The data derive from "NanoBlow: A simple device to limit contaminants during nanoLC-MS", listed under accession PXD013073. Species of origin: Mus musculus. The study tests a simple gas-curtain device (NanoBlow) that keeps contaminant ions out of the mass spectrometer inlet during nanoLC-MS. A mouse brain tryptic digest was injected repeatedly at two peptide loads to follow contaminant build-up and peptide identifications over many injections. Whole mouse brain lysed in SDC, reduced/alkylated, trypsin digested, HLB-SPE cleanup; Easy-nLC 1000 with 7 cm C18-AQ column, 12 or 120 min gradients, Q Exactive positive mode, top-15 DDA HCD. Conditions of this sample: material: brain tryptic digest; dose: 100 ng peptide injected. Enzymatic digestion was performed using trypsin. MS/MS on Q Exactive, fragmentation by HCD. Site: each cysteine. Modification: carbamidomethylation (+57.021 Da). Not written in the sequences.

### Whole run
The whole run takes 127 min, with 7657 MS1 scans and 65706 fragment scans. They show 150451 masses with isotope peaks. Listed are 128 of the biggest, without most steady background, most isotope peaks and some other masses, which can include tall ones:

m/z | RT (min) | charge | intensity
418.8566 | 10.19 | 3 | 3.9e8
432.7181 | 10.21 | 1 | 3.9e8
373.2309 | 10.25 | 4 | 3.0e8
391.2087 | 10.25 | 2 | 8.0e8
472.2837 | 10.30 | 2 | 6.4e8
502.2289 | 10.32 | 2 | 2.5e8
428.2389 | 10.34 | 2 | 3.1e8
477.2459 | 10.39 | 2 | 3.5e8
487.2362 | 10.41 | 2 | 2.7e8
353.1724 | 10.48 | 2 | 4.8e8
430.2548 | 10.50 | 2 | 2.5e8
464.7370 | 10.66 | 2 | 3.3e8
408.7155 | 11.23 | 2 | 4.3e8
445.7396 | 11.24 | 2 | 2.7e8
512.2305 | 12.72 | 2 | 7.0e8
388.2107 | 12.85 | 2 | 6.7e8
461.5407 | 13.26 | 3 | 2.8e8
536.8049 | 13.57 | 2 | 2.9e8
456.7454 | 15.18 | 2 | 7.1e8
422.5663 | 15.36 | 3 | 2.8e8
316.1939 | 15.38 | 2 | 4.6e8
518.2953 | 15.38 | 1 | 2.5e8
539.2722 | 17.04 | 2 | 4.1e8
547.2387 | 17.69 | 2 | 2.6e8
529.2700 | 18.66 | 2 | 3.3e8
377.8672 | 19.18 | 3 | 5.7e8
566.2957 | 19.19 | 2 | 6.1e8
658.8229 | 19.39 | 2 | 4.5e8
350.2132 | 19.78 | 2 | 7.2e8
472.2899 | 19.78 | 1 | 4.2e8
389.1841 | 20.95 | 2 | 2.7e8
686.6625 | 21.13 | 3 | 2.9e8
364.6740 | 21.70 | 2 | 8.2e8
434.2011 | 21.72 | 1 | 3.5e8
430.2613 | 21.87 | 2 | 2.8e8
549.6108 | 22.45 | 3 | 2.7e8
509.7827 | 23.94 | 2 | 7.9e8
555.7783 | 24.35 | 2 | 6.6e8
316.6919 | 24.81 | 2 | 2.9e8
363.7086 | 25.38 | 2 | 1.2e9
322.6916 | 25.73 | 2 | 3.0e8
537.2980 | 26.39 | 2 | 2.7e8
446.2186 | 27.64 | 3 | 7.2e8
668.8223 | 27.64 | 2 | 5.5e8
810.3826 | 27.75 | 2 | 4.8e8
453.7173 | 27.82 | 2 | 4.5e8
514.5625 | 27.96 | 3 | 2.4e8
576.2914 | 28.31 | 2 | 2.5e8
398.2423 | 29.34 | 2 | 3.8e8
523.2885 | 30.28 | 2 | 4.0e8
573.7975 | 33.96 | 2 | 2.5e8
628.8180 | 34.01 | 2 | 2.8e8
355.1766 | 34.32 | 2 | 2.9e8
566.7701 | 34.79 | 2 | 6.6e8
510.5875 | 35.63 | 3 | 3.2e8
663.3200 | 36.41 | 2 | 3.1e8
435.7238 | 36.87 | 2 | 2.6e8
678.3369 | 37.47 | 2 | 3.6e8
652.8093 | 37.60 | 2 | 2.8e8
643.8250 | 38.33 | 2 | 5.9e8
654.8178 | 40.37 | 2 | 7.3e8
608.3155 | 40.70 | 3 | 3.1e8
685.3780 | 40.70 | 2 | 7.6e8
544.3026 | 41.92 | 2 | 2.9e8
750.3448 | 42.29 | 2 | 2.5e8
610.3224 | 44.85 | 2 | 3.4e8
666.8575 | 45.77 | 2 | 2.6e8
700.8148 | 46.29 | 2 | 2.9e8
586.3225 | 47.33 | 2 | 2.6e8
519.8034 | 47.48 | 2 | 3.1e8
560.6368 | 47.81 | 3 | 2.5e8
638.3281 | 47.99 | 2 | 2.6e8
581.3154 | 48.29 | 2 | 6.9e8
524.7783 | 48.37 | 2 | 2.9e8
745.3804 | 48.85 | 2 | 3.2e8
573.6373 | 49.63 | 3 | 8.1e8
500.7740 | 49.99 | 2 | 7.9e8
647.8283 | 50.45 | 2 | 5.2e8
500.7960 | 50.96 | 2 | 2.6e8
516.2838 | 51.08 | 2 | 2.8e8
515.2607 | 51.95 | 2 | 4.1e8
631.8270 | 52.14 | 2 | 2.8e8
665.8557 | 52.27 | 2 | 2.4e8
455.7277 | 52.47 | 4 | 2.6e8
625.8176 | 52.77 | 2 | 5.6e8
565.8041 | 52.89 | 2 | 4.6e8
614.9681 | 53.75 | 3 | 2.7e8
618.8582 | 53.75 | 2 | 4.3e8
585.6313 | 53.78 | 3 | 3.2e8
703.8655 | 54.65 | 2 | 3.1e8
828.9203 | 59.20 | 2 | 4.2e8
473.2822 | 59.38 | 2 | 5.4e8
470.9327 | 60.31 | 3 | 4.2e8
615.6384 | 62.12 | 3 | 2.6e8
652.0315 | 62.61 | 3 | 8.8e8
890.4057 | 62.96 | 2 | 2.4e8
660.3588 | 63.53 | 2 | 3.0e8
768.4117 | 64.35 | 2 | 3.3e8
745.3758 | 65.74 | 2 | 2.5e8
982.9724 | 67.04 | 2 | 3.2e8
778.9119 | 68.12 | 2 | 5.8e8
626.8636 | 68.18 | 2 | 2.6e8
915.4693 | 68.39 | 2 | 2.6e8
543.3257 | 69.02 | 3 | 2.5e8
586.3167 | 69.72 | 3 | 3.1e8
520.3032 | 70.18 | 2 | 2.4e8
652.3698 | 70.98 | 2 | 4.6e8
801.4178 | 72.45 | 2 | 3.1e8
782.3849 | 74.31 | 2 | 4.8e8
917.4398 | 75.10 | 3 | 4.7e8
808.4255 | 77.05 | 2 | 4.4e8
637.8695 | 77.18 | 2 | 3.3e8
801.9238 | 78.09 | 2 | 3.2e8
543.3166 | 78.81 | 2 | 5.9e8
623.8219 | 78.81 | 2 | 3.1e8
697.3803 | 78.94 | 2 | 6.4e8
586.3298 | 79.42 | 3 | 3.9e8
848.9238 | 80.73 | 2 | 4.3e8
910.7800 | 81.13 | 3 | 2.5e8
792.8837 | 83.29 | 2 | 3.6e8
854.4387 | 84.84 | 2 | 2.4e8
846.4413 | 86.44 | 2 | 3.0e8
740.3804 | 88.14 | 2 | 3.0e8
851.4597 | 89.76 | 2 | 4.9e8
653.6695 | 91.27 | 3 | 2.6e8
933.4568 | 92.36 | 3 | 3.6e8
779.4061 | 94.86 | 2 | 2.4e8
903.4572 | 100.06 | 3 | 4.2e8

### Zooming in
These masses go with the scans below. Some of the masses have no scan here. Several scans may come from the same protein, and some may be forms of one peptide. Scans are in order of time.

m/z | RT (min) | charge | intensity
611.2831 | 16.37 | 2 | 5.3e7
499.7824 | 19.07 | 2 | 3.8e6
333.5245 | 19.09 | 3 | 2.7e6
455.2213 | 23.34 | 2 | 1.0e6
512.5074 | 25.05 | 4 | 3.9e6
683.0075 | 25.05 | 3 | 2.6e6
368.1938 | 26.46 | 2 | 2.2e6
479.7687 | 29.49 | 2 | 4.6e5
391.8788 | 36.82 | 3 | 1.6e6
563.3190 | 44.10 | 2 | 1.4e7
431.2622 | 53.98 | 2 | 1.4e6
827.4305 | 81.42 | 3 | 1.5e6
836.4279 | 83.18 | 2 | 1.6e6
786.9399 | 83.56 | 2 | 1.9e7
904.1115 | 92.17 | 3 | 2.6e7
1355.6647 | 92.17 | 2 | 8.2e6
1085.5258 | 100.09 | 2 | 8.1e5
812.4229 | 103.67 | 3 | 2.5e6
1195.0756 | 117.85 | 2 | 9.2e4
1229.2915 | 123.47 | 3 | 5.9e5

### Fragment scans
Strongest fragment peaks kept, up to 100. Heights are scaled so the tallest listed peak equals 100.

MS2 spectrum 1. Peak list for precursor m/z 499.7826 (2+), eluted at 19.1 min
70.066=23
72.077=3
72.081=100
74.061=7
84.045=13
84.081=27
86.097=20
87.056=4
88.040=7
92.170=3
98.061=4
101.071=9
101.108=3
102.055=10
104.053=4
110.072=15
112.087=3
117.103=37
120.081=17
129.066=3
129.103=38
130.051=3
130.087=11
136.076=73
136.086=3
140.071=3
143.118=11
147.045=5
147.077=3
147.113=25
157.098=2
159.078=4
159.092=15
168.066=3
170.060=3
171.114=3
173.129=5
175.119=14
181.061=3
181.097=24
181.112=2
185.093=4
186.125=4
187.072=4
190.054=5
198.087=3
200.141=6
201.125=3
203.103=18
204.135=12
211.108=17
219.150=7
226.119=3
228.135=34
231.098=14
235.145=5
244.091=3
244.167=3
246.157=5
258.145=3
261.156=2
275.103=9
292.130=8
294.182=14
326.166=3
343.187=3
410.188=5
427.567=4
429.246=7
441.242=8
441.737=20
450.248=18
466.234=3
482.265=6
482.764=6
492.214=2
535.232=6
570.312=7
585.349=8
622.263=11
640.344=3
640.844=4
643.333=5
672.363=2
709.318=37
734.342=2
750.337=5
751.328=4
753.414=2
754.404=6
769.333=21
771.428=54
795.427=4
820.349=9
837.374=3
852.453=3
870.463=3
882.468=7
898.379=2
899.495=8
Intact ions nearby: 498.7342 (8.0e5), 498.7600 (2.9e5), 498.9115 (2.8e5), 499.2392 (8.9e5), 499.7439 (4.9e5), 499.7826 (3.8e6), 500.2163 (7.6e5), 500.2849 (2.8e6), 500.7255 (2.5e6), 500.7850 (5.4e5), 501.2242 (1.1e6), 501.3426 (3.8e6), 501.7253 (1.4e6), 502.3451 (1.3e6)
Assigned peaks:
y1	147.113
y2	204.135
y4	429.246
y5	585.349
y6	771.428
y7	899.495
y7^2+	450.248
b2	228.135
b4	570.312
b6	795.427
b7	852.453
y1-H2O	129.103
y1-NH3	130.087
y2-H2O	186.125
y6-NH3	754.404
y7-NH3	882.468
y7-NH3^2+	441.737
b2-NH3	211.108
a2	200.141
immonium P	70.066
immonium V	72.081
immonium Q-NH3	84.045
immonium K-NH3	84.081
immonium Q	101.071
immonium K	101.108
immonium R-NH3	112.087
immonium W	159.092
Best candidate: VQWRPQGK (secure)

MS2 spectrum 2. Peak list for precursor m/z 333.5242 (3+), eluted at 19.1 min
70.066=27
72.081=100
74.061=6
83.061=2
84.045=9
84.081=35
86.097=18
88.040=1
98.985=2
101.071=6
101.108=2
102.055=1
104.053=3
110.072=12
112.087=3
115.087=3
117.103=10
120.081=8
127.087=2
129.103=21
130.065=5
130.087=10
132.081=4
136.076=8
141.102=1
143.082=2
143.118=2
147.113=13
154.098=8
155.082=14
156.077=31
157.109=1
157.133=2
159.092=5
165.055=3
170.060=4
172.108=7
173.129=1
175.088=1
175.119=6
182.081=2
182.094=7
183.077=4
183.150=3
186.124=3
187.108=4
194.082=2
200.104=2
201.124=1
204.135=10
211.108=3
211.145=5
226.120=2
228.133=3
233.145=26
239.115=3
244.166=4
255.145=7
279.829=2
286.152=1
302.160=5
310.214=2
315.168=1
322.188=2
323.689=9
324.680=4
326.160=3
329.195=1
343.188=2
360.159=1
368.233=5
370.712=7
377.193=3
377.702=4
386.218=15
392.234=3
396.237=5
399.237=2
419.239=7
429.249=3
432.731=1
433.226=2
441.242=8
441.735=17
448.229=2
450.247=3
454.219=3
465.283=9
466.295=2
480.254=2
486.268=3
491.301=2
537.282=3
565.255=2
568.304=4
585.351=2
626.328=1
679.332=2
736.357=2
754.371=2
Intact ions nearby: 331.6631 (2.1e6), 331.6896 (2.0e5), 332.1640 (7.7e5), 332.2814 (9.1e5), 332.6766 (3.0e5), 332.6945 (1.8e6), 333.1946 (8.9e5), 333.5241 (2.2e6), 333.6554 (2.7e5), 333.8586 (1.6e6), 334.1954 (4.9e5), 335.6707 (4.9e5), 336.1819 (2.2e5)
The same neutral mass as scan 1, at another charge and at about the same time. Shared peaks include scan 1's b2, y1, y2, y4, y5 and y7^2+.
Assigned peaks:
y1	147.113
y1^2+	74.061
y2	204.135
y4	429.249
y5	585.351
y6^2+	386.218
y7^2+	450.247
b2	228.133
y1-H2O	129.103
y1-NH3	130.087
y2-H2O	186.124
y2-NH3	187.108
y3-NH3	315.168
y6-NH3^2+	377.702
y7-NH3^2+	441.735
b2-NH3	211.108
int. QWRP	568.304
immonium P	70.066
immonium V	72.081
immonium Q-NH3	84.045
immonium K-NH3	84.081
immonium Q	101.071
immonium K	101.108
immonium R-NH3	112.087
immonium W	159.092
Best candidate: VQWRPQGK (secure)

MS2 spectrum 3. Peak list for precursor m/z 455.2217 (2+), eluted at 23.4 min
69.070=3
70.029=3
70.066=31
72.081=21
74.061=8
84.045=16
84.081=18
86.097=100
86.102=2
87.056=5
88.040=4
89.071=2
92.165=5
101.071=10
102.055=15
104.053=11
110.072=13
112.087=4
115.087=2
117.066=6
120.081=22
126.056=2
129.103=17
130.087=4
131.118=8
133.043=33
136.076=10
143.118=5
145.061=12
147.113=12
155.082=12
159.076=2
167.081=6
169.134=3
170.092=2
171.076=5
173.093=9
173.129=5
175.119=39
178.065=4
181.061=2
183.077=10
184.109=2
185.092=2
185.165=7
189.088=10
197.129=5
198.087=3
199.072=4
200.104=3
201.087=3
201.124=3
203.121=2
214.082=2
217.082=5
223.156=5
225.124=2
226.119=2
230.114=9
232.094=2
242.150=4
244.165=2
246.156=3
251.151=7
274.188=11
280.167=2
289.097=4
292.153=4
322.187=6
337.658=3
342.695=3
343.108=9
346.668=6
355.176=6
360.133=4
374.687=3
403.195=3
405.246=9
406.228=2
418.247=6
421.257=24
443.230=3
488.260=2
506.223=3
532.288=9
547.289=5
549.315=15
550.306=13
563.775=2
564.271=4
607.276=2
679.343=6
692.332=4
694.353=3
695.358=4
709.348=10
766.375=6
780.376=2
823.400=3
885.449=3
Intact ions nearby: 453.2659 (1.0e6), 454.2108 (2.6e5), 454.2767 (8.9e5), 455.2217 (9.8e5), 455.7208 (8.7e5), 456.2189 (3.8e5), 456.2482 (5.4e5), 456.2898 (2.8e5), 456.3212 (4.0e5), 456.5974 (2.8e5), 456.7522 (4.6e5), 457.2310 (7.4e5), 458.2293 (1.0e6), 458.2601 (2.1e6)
Assigned peaks:
y1	175.119
y2	274.188
y3	421.257
y4	549.315
y5	709.348
y5^2+	355.176
b2	201.087
y4-NH3	532.288
y5-NH3^2+	346.668
b2-H2O	183.077
b3-H2O	343.108
a1	102.055
a2	173.093
int. ACQ	360.133
immonium V	72.081
immonium E-H2O	84.045
immonium Q	101.071
immonium R-NH3	112.087
immonium F	120.081
immonium C(cam)	133.043
Best candidate: EACQFVR (secure)

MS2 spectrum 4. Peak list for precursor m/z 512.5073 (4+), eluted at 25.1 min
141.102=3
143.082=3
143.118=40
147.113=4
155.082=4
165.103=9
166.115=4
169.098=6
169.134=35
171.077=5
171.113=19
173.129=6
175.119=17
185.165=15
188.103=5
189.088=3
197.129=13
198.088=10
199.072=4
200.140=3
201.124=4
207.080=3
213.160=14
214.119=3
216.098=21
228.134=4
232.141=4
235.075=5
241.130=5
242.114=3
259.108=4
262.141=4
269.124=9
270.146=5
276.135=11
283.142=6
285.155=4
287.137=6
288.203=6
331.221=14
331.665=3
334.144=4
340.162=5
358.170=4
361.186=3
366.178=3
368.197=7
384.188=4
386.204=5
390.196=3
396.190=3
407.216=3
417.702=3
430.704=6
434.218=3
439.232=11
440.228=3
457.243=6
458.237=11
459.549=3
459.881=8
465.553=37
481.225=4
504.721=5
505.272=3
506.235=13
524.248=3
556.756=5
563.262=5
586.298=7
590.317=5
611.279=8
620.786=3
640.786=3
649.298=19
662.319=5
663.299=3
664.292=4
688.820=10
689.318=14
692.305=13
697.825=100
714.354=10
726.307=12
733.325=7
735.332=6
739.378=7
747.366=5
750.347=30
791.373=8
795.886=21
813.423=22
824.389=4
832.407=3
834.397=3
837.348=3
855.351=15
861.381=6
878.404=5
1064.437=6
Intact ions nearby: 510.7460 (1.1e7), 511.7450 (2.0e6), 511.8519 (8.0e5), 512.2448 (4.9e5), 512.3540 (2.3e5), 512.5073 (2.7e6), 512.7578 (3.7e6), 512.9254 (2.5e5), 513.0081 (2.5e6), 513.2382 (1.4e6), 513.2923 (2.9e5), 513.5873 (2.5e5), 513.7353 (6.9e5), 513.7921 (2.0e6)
Assigned peaks:
y1	175.119
y2	331.221
y2^2+	166.115
y5	662.319
y5^2+	331.665
y8^2+	506.235
y9^2+	556.756
y10^2+	620.786
y11^2+	649.298
y12^2+	697.825
y12^3+	465.553
y13^2+	747.366
y14^2+	795.886
b2	171.113
b3	285.155
b4	386.204
b5	457.243
y11-NH3^2+	640.786
y12-H2O^2+	688.820
y12-NH3^2+	689.318
b4-H2O	368.197
b5-H2O	439.232
a2	143.118
int. AP-CO	141.102
int. PG	155.082
int. AP	169.098
int. PV-CO	169.134
int. NT-CO	188.103
int. PV	197.129
int. NT-H2O	198.088
int. VN	214.119
int. NT	216.098
int. NTA-H2O	269.124
int. TAP	270.146
int. PGQ	283.142
int. NTA	287.137
int. NTAP	384.188
Best candidate: AVNTAPVPGQTPHDESDRR (secure)

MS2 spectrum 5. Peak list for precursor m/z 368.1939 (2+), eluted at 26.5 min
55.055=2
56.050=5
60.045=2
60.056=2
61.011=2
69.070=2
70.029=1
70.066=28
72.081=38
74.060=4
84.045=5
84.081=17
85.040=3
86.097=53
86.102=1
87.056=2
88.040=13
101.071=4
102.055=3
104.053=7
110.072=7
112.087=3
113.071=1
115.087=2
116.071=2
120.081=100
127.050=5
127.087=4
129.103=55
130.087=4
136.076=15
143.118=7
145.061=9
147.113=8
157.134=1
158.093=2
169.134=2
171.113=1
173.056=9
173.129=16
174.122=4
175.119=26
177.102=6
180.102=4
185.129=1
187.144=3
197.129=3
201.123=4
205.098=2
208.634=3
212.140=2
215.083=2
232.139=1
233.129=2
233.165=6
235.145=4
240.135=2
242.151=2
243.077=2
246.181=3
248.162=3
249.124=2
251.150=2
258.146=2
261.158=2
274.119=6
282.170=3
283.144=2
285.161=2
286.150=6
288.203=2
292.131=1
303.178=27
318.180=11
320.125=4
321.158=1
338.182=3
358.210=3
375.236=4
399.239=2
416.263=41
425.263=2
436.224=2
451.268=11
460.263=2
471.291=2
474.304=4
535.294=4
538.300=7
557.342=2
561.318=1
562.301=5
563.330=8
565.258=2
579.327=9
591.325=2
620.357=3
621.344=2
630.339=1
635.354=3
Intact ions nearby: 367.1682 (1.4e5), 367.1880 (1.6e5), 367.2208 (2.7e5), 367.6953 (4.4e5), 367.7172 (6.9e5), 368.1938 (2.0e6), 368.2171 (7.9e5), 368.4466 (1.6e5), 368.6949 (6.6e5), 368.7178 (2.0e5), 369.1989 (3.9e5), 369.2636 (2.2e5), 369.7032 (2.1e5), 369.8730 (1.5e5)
Assigned peaks:
y1	175.119
y2	232.139
y3	303.178
y4	416.263
y4^2+	208.634
b3	320.125
y1-NH3	158.093
y3-NH3	286.150
y4-NH3	399.239
y6-H2O	630.339
a1	60.045
a3	292.131
int. LAG	242.151
immonium T	74.060
immonium L/I	86.097
immonium M	104.053
immonium R-NH3	112.087
Best candidate: SMTLAGR (favoured)

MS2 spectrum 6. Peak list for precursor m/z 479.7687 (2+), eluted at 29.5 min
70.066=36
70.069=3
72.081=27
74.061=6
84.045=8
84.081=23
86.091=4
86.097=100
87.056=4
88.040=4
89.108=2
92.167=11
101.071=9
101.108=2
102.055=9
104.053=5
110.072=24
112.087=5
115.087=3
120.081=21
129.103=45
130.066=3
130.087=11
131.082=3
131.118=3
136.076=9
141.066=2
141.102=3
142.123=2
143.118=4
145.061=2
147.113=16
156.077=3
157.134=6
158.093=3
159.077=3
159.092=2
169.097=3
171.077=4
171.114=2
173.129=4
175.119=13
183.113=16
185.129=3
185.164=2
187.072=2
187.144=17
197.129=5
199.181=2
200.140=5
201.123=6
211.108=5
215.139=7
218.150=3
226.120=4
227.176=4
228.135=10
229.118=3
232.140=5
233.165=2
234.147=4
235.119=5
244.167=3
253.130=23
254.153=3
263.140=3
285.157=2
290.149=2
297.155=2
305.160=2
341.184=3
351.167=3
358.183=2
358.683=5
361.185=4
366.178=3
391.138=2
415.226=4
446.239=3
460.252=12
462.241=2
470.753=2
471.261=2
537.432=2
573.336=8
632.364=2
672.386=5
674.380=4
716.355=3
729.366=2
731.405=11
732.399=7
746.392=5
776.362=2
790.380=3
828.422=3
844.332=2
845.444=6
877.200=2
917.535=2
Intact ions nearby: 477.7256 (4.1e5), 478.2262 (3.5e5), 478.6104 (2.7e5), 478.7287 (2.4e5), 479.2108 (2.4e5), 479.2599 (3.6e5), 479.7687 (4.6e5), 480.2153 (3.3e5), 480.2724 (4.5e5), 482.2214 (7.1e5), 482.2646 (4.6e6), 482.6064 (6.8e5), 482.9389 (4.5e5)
Assigned peaks:
y1	175.119
y2	232.140
y3	361.185
y4	460.252
y5	573.336
y6	674.380
y7	731.405
y8	845.444
b2	228.135
b3	285.157
y1-NH3	158.093
y8-NH3	828.422
b2-NH3	211.108
a2	200.140
precursor-NH3^2+	471.261
immonium V	72.081
immonium T	74.061
immonium E-H2O	84.045
immonium L/I	86.097
immonium N	87.056
immonium E	102.055
immonium R-NH3	112.087
Best candidate: LNGTIVEGR (secure)

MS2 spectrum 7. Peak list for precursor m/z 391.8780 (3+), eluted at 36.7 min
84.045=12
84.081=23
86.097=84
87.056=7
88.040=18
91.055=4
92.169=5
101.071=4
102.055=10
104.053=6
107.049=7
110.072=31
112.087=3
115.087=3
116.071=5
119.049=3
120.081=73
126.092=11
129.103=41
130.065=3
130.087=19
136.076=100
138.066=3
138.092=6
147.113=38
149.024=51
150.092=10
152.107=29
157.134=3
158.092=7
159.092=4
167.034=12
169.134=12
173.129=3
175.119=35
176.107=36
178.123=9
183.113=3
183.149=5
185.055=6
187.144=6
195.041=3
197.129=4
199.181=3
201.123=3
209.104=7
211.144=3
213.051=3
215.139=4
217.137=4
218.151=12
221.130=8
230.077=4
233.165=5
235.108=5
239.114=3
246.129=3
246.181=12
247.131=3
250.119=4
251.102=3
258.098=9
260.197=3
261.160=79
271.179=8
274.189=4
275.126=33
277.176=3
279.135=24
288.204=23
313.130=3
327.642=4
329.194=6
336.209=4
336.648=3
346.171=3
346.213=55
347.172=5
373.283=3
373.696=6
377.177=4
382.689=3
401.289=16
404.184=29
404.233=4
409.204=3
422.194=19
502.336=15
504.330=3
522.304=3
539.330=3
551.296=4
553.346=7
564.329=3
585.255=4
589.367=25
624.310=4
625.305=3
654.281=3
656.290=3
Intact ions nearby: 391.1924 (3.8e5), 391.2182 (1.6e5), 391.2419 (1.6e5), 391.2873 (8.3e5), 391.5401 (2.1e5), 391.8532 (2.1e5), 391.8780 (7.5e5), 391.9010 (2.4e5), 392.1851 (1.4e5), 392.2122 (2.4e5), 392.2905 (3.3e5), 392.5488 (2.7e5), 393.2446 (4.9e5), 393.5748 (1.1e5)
Assigned peaks:
y1	175.119
y2	288.204
y3	401.289
y4	502.336
y5	589.367
b2	275.126
b2^2+	138.066
b3	422.194
b4	585.255
b5^2+	336.648
y1-NH3	158.092
y2-NH3	271.179
b3-H2O	404.184
b5-H2O	654.281
b5-H2O^2+	327.642
a2	247.131
int. TI-CO	187.144
int. TI-H2O	197.129
int. TI	215.139
int. YS	251.102
immonium L/I	86.097
immonium H	110.072
immonium R-NH3	112.087
immonium F	120.081
immonium Y	136.076
Best candidate: HHFYSTILR (secure)

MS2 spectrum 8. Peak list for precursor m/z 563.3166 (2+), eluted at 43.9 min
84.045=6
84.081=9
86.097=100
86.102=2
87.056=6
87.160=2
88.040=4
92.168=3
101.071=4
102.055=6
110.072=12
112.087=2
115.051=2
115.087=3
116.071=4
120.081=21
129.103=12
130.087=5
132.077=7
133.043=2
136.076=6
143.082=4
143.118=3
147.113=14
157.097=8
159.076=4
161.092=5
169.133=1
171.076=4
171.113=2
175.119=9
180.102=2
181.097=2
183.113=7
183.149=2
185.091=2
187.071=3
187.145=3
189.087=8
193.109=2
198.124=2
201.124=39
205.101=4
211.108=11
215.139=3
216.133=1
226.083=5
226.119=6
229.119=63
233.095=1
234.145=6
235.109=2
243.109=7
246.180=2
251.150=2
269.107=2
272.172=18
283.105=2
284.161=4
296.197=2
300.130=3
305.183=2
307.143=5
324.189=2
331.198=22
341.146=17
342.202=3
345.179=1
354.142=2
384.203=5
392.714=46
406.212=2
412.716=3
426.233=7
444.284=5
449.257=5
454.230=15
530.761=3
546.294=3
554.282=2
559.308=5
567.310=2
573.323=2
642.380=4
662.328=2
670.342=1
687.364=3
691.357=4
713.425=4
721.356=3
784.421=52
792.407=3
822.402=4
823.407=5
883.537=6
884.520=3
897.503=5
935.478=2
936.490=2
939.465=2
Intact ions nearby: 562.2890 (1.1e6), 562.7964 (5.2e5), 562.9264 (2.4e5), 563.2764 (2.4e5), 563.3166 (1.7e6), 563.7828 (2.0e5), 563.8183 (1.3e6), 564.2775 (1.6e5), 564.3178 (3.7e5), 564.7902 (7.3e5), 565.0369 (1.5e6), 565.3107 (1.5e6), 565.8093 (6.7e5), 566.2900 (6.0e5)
Assigned peaks:
y1	147.113
y2	234.145
y3	331.198
y4	444.284
y5	559.308
y6	687.364
y7	784.421
y7^2+	392.714
y8	897.503
y8^2+	449.257
b2	229.119
b3	342.202
b5	567.310
y1-H2O	129.103
y1-NH3	130.087
y2-H2O	216.133
y6-NH3	670.342
y7-NH3^2+	384.203
b2-H2O	211.108
b3-H2O	324.189
a1	102.055
a2	201.124
int. PS-CO	157.097
int. PS	185.091
int. PQ-CO	198.124
int. PQ	226.119
int. PQD	341.146
int. IPQD	454.230
immonium E-H2O	84.045
immonium K-NH3	84.081
immonium L/I	86.097
immonium D	88.040
immonium Q	101.071
Best candidate: EVIPQDIPSK (secure)

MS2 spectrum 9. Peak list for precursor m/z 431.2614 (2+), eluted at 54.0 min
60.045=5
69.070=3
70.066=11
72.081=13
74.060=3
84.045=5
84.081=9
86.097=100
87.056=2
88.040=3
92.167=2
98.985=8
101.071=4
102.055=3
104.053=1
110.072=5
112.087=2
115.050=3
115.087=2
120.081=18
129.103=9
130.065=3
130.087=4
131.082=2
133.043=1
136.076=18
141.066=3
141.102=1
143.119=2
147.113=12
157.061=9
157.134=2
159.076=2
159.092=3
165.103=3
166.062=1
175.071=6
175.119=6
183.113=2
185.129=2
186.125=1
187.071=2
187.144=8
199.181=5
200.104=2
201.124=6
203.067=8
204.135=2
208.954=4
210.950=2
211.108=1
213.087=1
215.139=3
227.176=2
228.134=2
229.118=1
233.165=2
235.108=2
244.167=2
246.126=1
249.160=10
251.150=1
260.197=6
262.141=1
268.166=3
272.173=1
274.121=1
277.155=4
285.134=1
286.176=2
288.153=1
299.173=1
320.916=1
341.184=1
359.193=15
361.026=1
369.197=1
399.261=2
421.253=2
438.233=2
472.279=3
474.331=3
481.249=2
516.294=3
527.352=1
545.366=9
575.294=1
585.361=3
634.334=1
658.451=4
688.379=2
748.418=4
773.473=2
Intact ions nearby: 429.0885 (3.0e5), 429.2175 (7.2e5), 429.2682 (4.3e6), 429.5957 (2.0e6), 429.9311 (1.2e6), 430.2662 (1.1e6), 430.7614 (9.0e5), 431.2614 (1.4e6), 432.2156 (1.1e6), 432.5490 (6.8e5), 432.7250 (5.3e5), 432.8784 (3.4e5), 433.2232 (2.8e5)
Assigned peaks:
y1	147.113
y2	262.141
y3	359.193
y4	472.279
y5	585.361
y6	748.418
b2	277.155
y1-H2O	129.103
y1-NH3	130.087
y3-H2O	341.184
a2	249.160
int. LL-CO	199.181
int. PD	213.087
int. LL	227.176
immonium P	70.066
immonium K-NH3	84.081
immonium L/I	86.097
immonium D	88.040
immonium Y	136.076
Best candidate: IYLLPDK (secure)

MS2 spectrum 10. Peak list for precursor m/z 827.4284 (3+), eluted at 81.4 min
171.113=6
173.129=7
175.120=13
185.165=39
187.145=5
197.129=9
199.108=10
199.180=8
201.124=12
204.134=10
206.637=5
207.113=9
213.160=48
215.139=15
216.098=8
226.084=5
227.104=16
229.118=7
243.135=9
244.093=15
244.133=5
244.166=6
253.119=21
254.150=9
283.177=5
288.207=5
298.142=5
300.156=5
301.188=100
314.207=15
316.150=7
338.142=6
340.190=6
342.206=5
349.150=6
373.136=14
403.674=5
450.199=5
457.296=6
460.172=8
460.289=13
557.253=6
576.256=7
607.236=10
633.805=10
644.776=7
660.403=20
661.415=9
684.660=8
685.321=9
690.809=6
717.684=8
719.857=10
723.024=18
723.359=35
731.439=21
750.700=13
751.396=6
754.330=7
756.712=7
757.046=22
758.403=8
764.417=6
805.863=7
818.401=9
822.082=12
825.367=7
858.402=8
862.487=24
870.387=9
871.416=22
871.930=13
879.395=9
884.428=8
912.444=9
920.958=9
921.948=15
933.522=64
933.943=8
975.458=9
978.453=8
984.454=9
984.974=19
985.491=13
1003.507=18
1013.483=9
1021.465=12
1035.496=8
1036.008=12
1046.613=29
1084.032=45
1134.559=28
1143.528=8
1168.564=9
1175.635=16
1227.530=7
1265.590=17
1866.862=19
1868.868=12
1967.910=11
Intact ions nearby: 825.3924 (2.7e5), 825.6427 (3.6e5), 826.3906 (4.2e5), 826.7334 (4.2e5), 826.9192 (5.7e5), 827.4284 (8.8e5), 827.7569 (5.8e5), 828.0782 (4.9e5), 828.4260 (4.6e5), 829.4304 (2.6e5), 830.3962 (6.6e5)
Assigned peaks:
y2	204.134
y3	301.188
y16^2+	871.416
y17^2+	920.958
y18^2+	984.974
y19^2+	1035.496
y20^2+	1084.032
y20^3+	723.024
y21^2+	1134.559
b2	213.160
b3	314.207
b18^2+	985.491
y3-H2O	283.177
y17-NH3^2+	912.444
a2	185.165
int. TPT	300.156
y20^3+ M+1	723.359
Best candidate: VLTPTQVMNRPSSISWDGLD(-h2o)PGK (outside chance); else VLTPTQVMNRPSSISWD(-h2o)GLDPGK (outside chance)
The site of the modification is ambiguous.

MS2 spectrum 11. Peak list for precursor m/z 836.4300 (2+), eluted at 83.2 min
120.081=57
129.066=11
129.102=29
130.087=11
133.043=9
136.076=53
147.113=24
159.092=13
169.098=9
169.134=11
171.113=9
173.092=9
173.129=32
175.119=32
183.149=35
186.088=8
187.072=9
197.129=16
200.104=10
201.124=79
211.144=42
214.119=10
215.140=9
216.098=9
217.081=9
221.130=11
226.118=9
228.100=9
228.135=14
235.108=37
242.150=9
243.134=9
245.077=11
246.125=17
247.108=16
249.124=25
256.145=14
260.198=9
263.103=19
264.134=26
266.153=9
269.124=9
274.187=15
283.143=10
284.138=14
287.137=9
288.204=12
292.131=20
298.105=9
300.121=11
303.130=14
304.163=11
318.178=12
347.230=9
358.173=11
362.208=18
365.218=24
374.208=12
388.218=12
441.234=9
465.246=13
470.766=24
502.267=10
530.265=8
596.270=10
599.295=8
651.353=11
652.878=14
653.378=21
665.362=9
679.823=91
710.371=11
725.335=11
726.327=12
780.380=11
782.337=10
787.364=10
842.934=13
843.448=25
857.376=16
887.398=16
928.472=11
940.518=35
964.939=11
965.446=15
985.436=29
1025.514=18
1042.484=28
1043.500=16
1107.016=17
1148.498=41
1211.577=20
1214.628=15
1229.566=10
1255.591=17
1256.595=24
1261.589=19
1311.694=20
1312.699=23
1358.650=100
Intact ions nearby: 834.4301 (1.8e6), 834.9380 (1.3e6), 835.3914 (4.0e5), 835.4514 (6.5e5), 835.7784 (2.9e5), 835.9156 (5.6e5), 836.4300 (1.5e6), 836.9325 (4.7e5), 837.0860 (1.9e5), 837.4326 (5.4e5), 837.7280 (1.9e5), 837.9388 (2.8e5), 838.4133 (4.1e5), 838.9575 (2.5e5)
Assigned peaks:
y1	175.119
y2	304.163
y4	596.270
y6	857.376
y7	985.436
y8	1148.498
y9	1261.589
y10	1358.650
y10^2+	679.823
b2	201.124
y2-NH3	287.137
a2	173.129
int. PLY	374.208
int. PLYQ	502.267
immonium F	120.081
immonium Y	136.076
Best candidate: SLIPLYQNFYEER (secure)

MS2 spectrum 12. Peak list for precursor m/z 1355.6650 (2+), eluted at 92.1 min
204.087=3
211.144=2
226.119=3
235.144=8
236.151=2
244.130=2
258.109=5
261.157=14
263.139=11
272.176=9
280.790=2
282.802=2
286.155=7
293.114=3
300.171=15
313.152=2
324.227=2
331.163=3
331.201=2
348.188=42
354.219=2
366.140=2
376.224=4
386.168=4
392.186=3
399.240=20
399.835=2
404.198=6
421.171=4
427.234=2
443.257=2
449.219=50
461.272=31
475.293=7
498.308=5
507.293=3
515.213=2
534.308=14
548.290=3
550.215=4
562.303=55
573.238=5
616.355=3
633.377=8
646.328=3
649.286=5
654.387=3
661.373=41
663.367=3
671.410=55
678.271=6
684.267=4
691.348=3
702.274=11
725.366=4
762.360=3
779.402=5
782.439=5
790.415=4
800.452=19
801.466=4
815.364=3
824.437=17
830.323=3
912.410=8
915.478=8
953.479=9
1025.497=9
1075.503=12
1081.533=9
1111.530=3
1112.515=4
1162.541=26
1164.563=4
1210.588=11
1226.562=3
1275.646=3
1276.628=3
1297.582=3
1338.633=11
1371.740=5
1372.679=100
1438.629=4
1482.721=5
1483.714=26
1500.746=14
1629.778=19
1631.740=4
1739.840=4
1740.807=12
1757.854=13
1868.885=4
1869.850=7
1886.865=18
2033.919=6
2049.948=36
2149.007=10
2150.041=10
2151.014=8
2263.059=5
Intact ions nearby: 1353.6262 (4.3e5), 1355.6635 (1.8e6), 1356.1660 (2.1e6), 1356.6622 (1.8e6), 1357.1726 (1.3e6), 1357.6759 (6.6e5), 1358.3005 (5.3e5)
Assigned peaks:
y2	261.157
y3	348.188
y4	461.272
y6	671.410
y7	800.452
y8	915.478
y9	1075.503
y10	1162.541
y12	1372.679
y13	1500.746
y14	1629.778
y15	1757.854
y16	1886.865
y17	2049.948
y18	2149.007
b2	263.139
b3	449.219
b4	562.303
b5	661.373
b6	824.437
b7	953.479
b8	1081.533
b9	1210.588
b10	1338.633
y2-NH3	244.130
y3-NH3	331.163
y6-NH3	654.387
y7-H2O	782.439
y13-H2O	1482.721
y13-NH3	1483.714
y15-H2O	1739.840
y15-NH3	1740.807
y16-H2O	1868.885
y16-NH3	1869.850
a2	235.144
a4	534.308
a5	633.377
int. PL	211.144
int. QP	226.119
int. EQ	258.109
int. WL-CO	272.176
int. VW	286.155
int. YE	293.114
int. WL	300.171
int. PIL	324.227
int. LVY	376.224
int. QEQ	386.168
int. VWL	399.240
int. YEQ	421.171
int. VWLV	498.308
int. EQEQ	515.213
int. YEQE	550.215
int. PLSCD	573.238
int. PLSCDE	702.274
Best candidate: YVWLVYEQEQPLSCDEPILSNK (secure)

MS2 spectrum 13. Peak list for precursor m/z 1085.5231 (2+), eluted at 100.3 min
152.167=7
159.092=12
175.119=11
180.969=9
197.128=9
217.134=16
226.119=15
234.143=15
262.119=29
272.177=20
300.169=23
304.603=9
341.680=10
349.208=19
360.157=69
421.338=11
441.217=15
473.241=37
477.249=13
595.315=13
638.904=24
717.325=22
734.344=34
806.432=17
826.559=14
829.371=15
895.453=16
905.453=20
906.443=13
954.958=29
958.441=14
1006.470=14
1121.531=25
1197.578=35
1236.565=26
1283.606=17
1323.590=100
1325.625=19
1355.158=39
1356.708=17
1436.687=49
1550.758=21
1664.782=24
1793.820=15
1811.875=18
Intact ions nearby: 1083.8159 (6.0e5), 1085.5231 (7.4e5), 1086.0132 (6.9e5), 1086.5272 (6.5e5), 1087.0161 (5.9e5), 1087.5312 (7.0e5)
Assigned peaks:
y3	349.208
y8	905.453
y10	1121.531
y11	1236.565
y12	1323.590
y13	1436.687
y15	1664.782
y16	1811.875
y16^2+	906.443
y17^2+	954.958
b2	262.119
b6	734.344
y16-H2O	1793.820
b6-NH3	717.325
int. PFD	360.157
int. PFDL	473.241
Best candidate: FNPFDLISDSEAVQEETTK (secure)

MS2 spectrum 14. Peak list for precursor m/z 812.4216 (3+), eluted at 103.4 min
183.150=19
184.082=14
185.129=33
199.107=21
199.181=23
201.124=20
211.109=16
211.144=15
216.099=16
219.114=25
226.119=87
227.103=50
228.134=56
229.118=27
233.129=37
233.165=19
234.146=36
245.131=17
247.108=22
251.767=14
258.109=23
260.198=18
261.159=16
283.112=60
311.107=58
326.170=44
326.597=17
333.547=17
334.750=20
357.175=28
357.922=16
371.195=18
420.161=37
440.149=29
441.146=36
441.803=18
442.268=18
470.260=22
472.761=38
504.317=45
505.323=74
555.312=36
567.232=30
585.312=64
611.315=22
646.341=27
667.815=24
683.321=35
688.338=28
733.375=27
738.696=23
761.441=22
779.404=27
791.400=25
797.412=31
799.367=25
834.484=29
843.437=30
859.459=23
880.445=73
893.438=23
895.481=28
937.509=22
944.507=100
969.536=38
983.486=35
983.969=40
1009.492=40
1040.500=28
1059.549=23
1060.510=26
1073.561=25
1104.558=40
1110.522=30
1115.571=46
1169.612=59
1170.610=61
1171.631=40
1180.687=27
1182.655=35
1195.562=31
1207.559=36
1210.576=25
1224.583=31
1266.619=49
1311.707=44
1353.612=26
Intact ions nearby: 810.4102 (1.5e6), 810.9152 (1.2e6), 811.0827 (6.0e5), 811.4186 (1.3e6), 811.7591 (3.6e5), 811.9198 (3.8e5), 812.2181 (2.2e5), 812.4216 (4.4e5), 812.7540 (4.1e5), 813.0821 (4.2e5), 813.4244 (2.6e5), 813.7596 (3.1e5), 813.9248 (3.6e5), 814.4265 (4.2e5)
Assigned peaks:
y2	234.146
y9	944.507
y9^2+	472.761
y12	1169.612
y12^2+	585.312
y18^2+	983.486
y20^2+	1104.558
b2	228.134
b3	357.175
b4	470.260
b9	1195.562
b10	1266.619
b2-NH3	211.109
a4	442.268
int. APG	226.119
int. QEI	371.195
y12 M+1	1170.610
Best candidate: VQEIWQEFLAPGAPSAINLDSK, carrying a sodium ion in place of a proton (+21.982 Da) at an undetermined site (uncertain)

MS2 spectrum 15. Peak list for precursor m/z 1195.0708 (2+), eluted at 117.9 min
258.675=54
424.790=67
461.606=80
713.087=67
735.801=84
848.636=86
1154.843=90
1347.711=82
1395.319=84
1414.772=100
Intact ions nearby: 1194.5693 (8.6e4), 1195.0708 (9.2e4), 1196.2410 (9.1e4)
Assigned peaks:
y12	1347.711
Best candidate: DLAALCTCHSVVCLSAKQAER (outside chance)

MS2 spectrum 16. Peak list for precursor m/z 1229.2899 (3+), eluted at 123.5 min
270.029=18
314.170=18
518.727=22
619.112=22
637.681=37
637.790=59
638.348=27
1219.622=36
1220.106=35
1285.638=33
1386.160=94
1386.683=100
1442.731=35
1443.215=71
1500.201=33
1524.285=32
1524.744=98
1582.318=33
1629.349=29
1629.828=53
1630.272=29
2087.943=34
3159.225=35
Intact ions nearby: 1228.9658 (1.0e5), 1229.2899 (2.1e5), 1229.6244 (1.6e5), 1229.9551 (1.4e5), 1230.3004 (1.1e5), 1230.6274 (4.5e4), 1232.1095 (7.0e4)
Assigned peaks:
y23^2+	1220.106
y24^2+	1285.638
y26^2+	1386.683
y27^2+	1443.215
y28^2+	1524.744
y30^2+	1629.828
b3	314.170
b6	638.348
Best candidate: VVDNPIYLSDMGAALTGAESHELQDVLEETN(deam)ILK (outside chance); else VVDNPIYLSDMGAALTGAESHELQ(deam)DVLEETNILK (outside chance)
The site of the modification is ambiguous.

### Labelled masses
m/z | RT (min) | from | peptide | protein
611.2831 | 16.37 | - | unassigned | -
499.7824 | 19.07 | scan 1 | VQWRPQGK | L1cam
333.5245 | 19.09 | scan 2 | VQWRPQGK | L1cam
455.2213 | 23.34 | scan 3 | EACQFVR | Cpt1c
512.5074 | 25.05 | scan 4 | AVNTAPVPGQTPHDESDRR | Syt7
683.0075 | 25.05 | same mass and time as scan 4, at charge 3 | AVNTAPVPGQTPHDESDRR | Syt7
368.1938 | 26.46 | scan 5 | SMTLAGR (uncertain) | Ralgapa1, if the peptide is right
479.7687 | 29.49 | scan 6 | LNGTIVEGR | Rbfox3
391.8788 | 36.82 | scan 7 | HHFYSTILR | Dpp10
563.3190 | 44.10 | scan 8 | EVIPQDIPSK | Pclo
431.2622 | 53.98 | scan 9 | IYLLPDK | Syt7
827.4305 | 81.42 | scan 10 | VLTPTQVMNRPSSISWDGLD(-h2o)PGK (only a guess) | Pebp1, if the peptide is right
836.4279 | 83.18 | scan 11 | SLIPLYQNFYEER | Ralgapa1
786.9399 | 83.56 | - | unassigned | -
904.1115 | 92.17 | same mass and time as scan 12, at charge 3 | YVWLVYEQEQPLSCDEPILSNK | Pebp1
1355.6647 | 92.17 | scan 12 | YVWLVYEQEQPLSCDEPILSNK | Pebp1
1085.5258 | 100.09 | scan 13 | FNPFDLISDSEAVQEETTK | Pclo
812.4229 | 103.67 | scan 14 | VQEIWQEFLAPGAPSAINLDSK with a sodium ion in place of a proton (+21.982 Da) (unlocalised) (only a guess) | Rgs7, if the peptide is right
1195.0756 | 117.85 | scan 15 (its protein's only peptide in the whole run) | DLAALCTCHSVVCLSAKQAER (only a guess) | Uncharacterized protein (Q3V134), if the peptide is right (rests on one peptide)
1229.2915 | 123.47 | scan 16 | VVDNPIYLSDMGAALTGAESHELQDVLEETN(deam)ILK (only a guess) | Lonp1, if the peptide is right

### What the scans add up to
- Scans 4 and 9: 2 peptides of Synaptotagmin-7 (Syt7, A0A498WGM0). These scans cover residues 363-381 and 461-467 of its 687 residues.
- Scans 8 and 13: 2 peptides of Protein piccolo (Pclo, Q9QYX7). These scans cover residues 170-188 and 225-234 of its 5068 residues.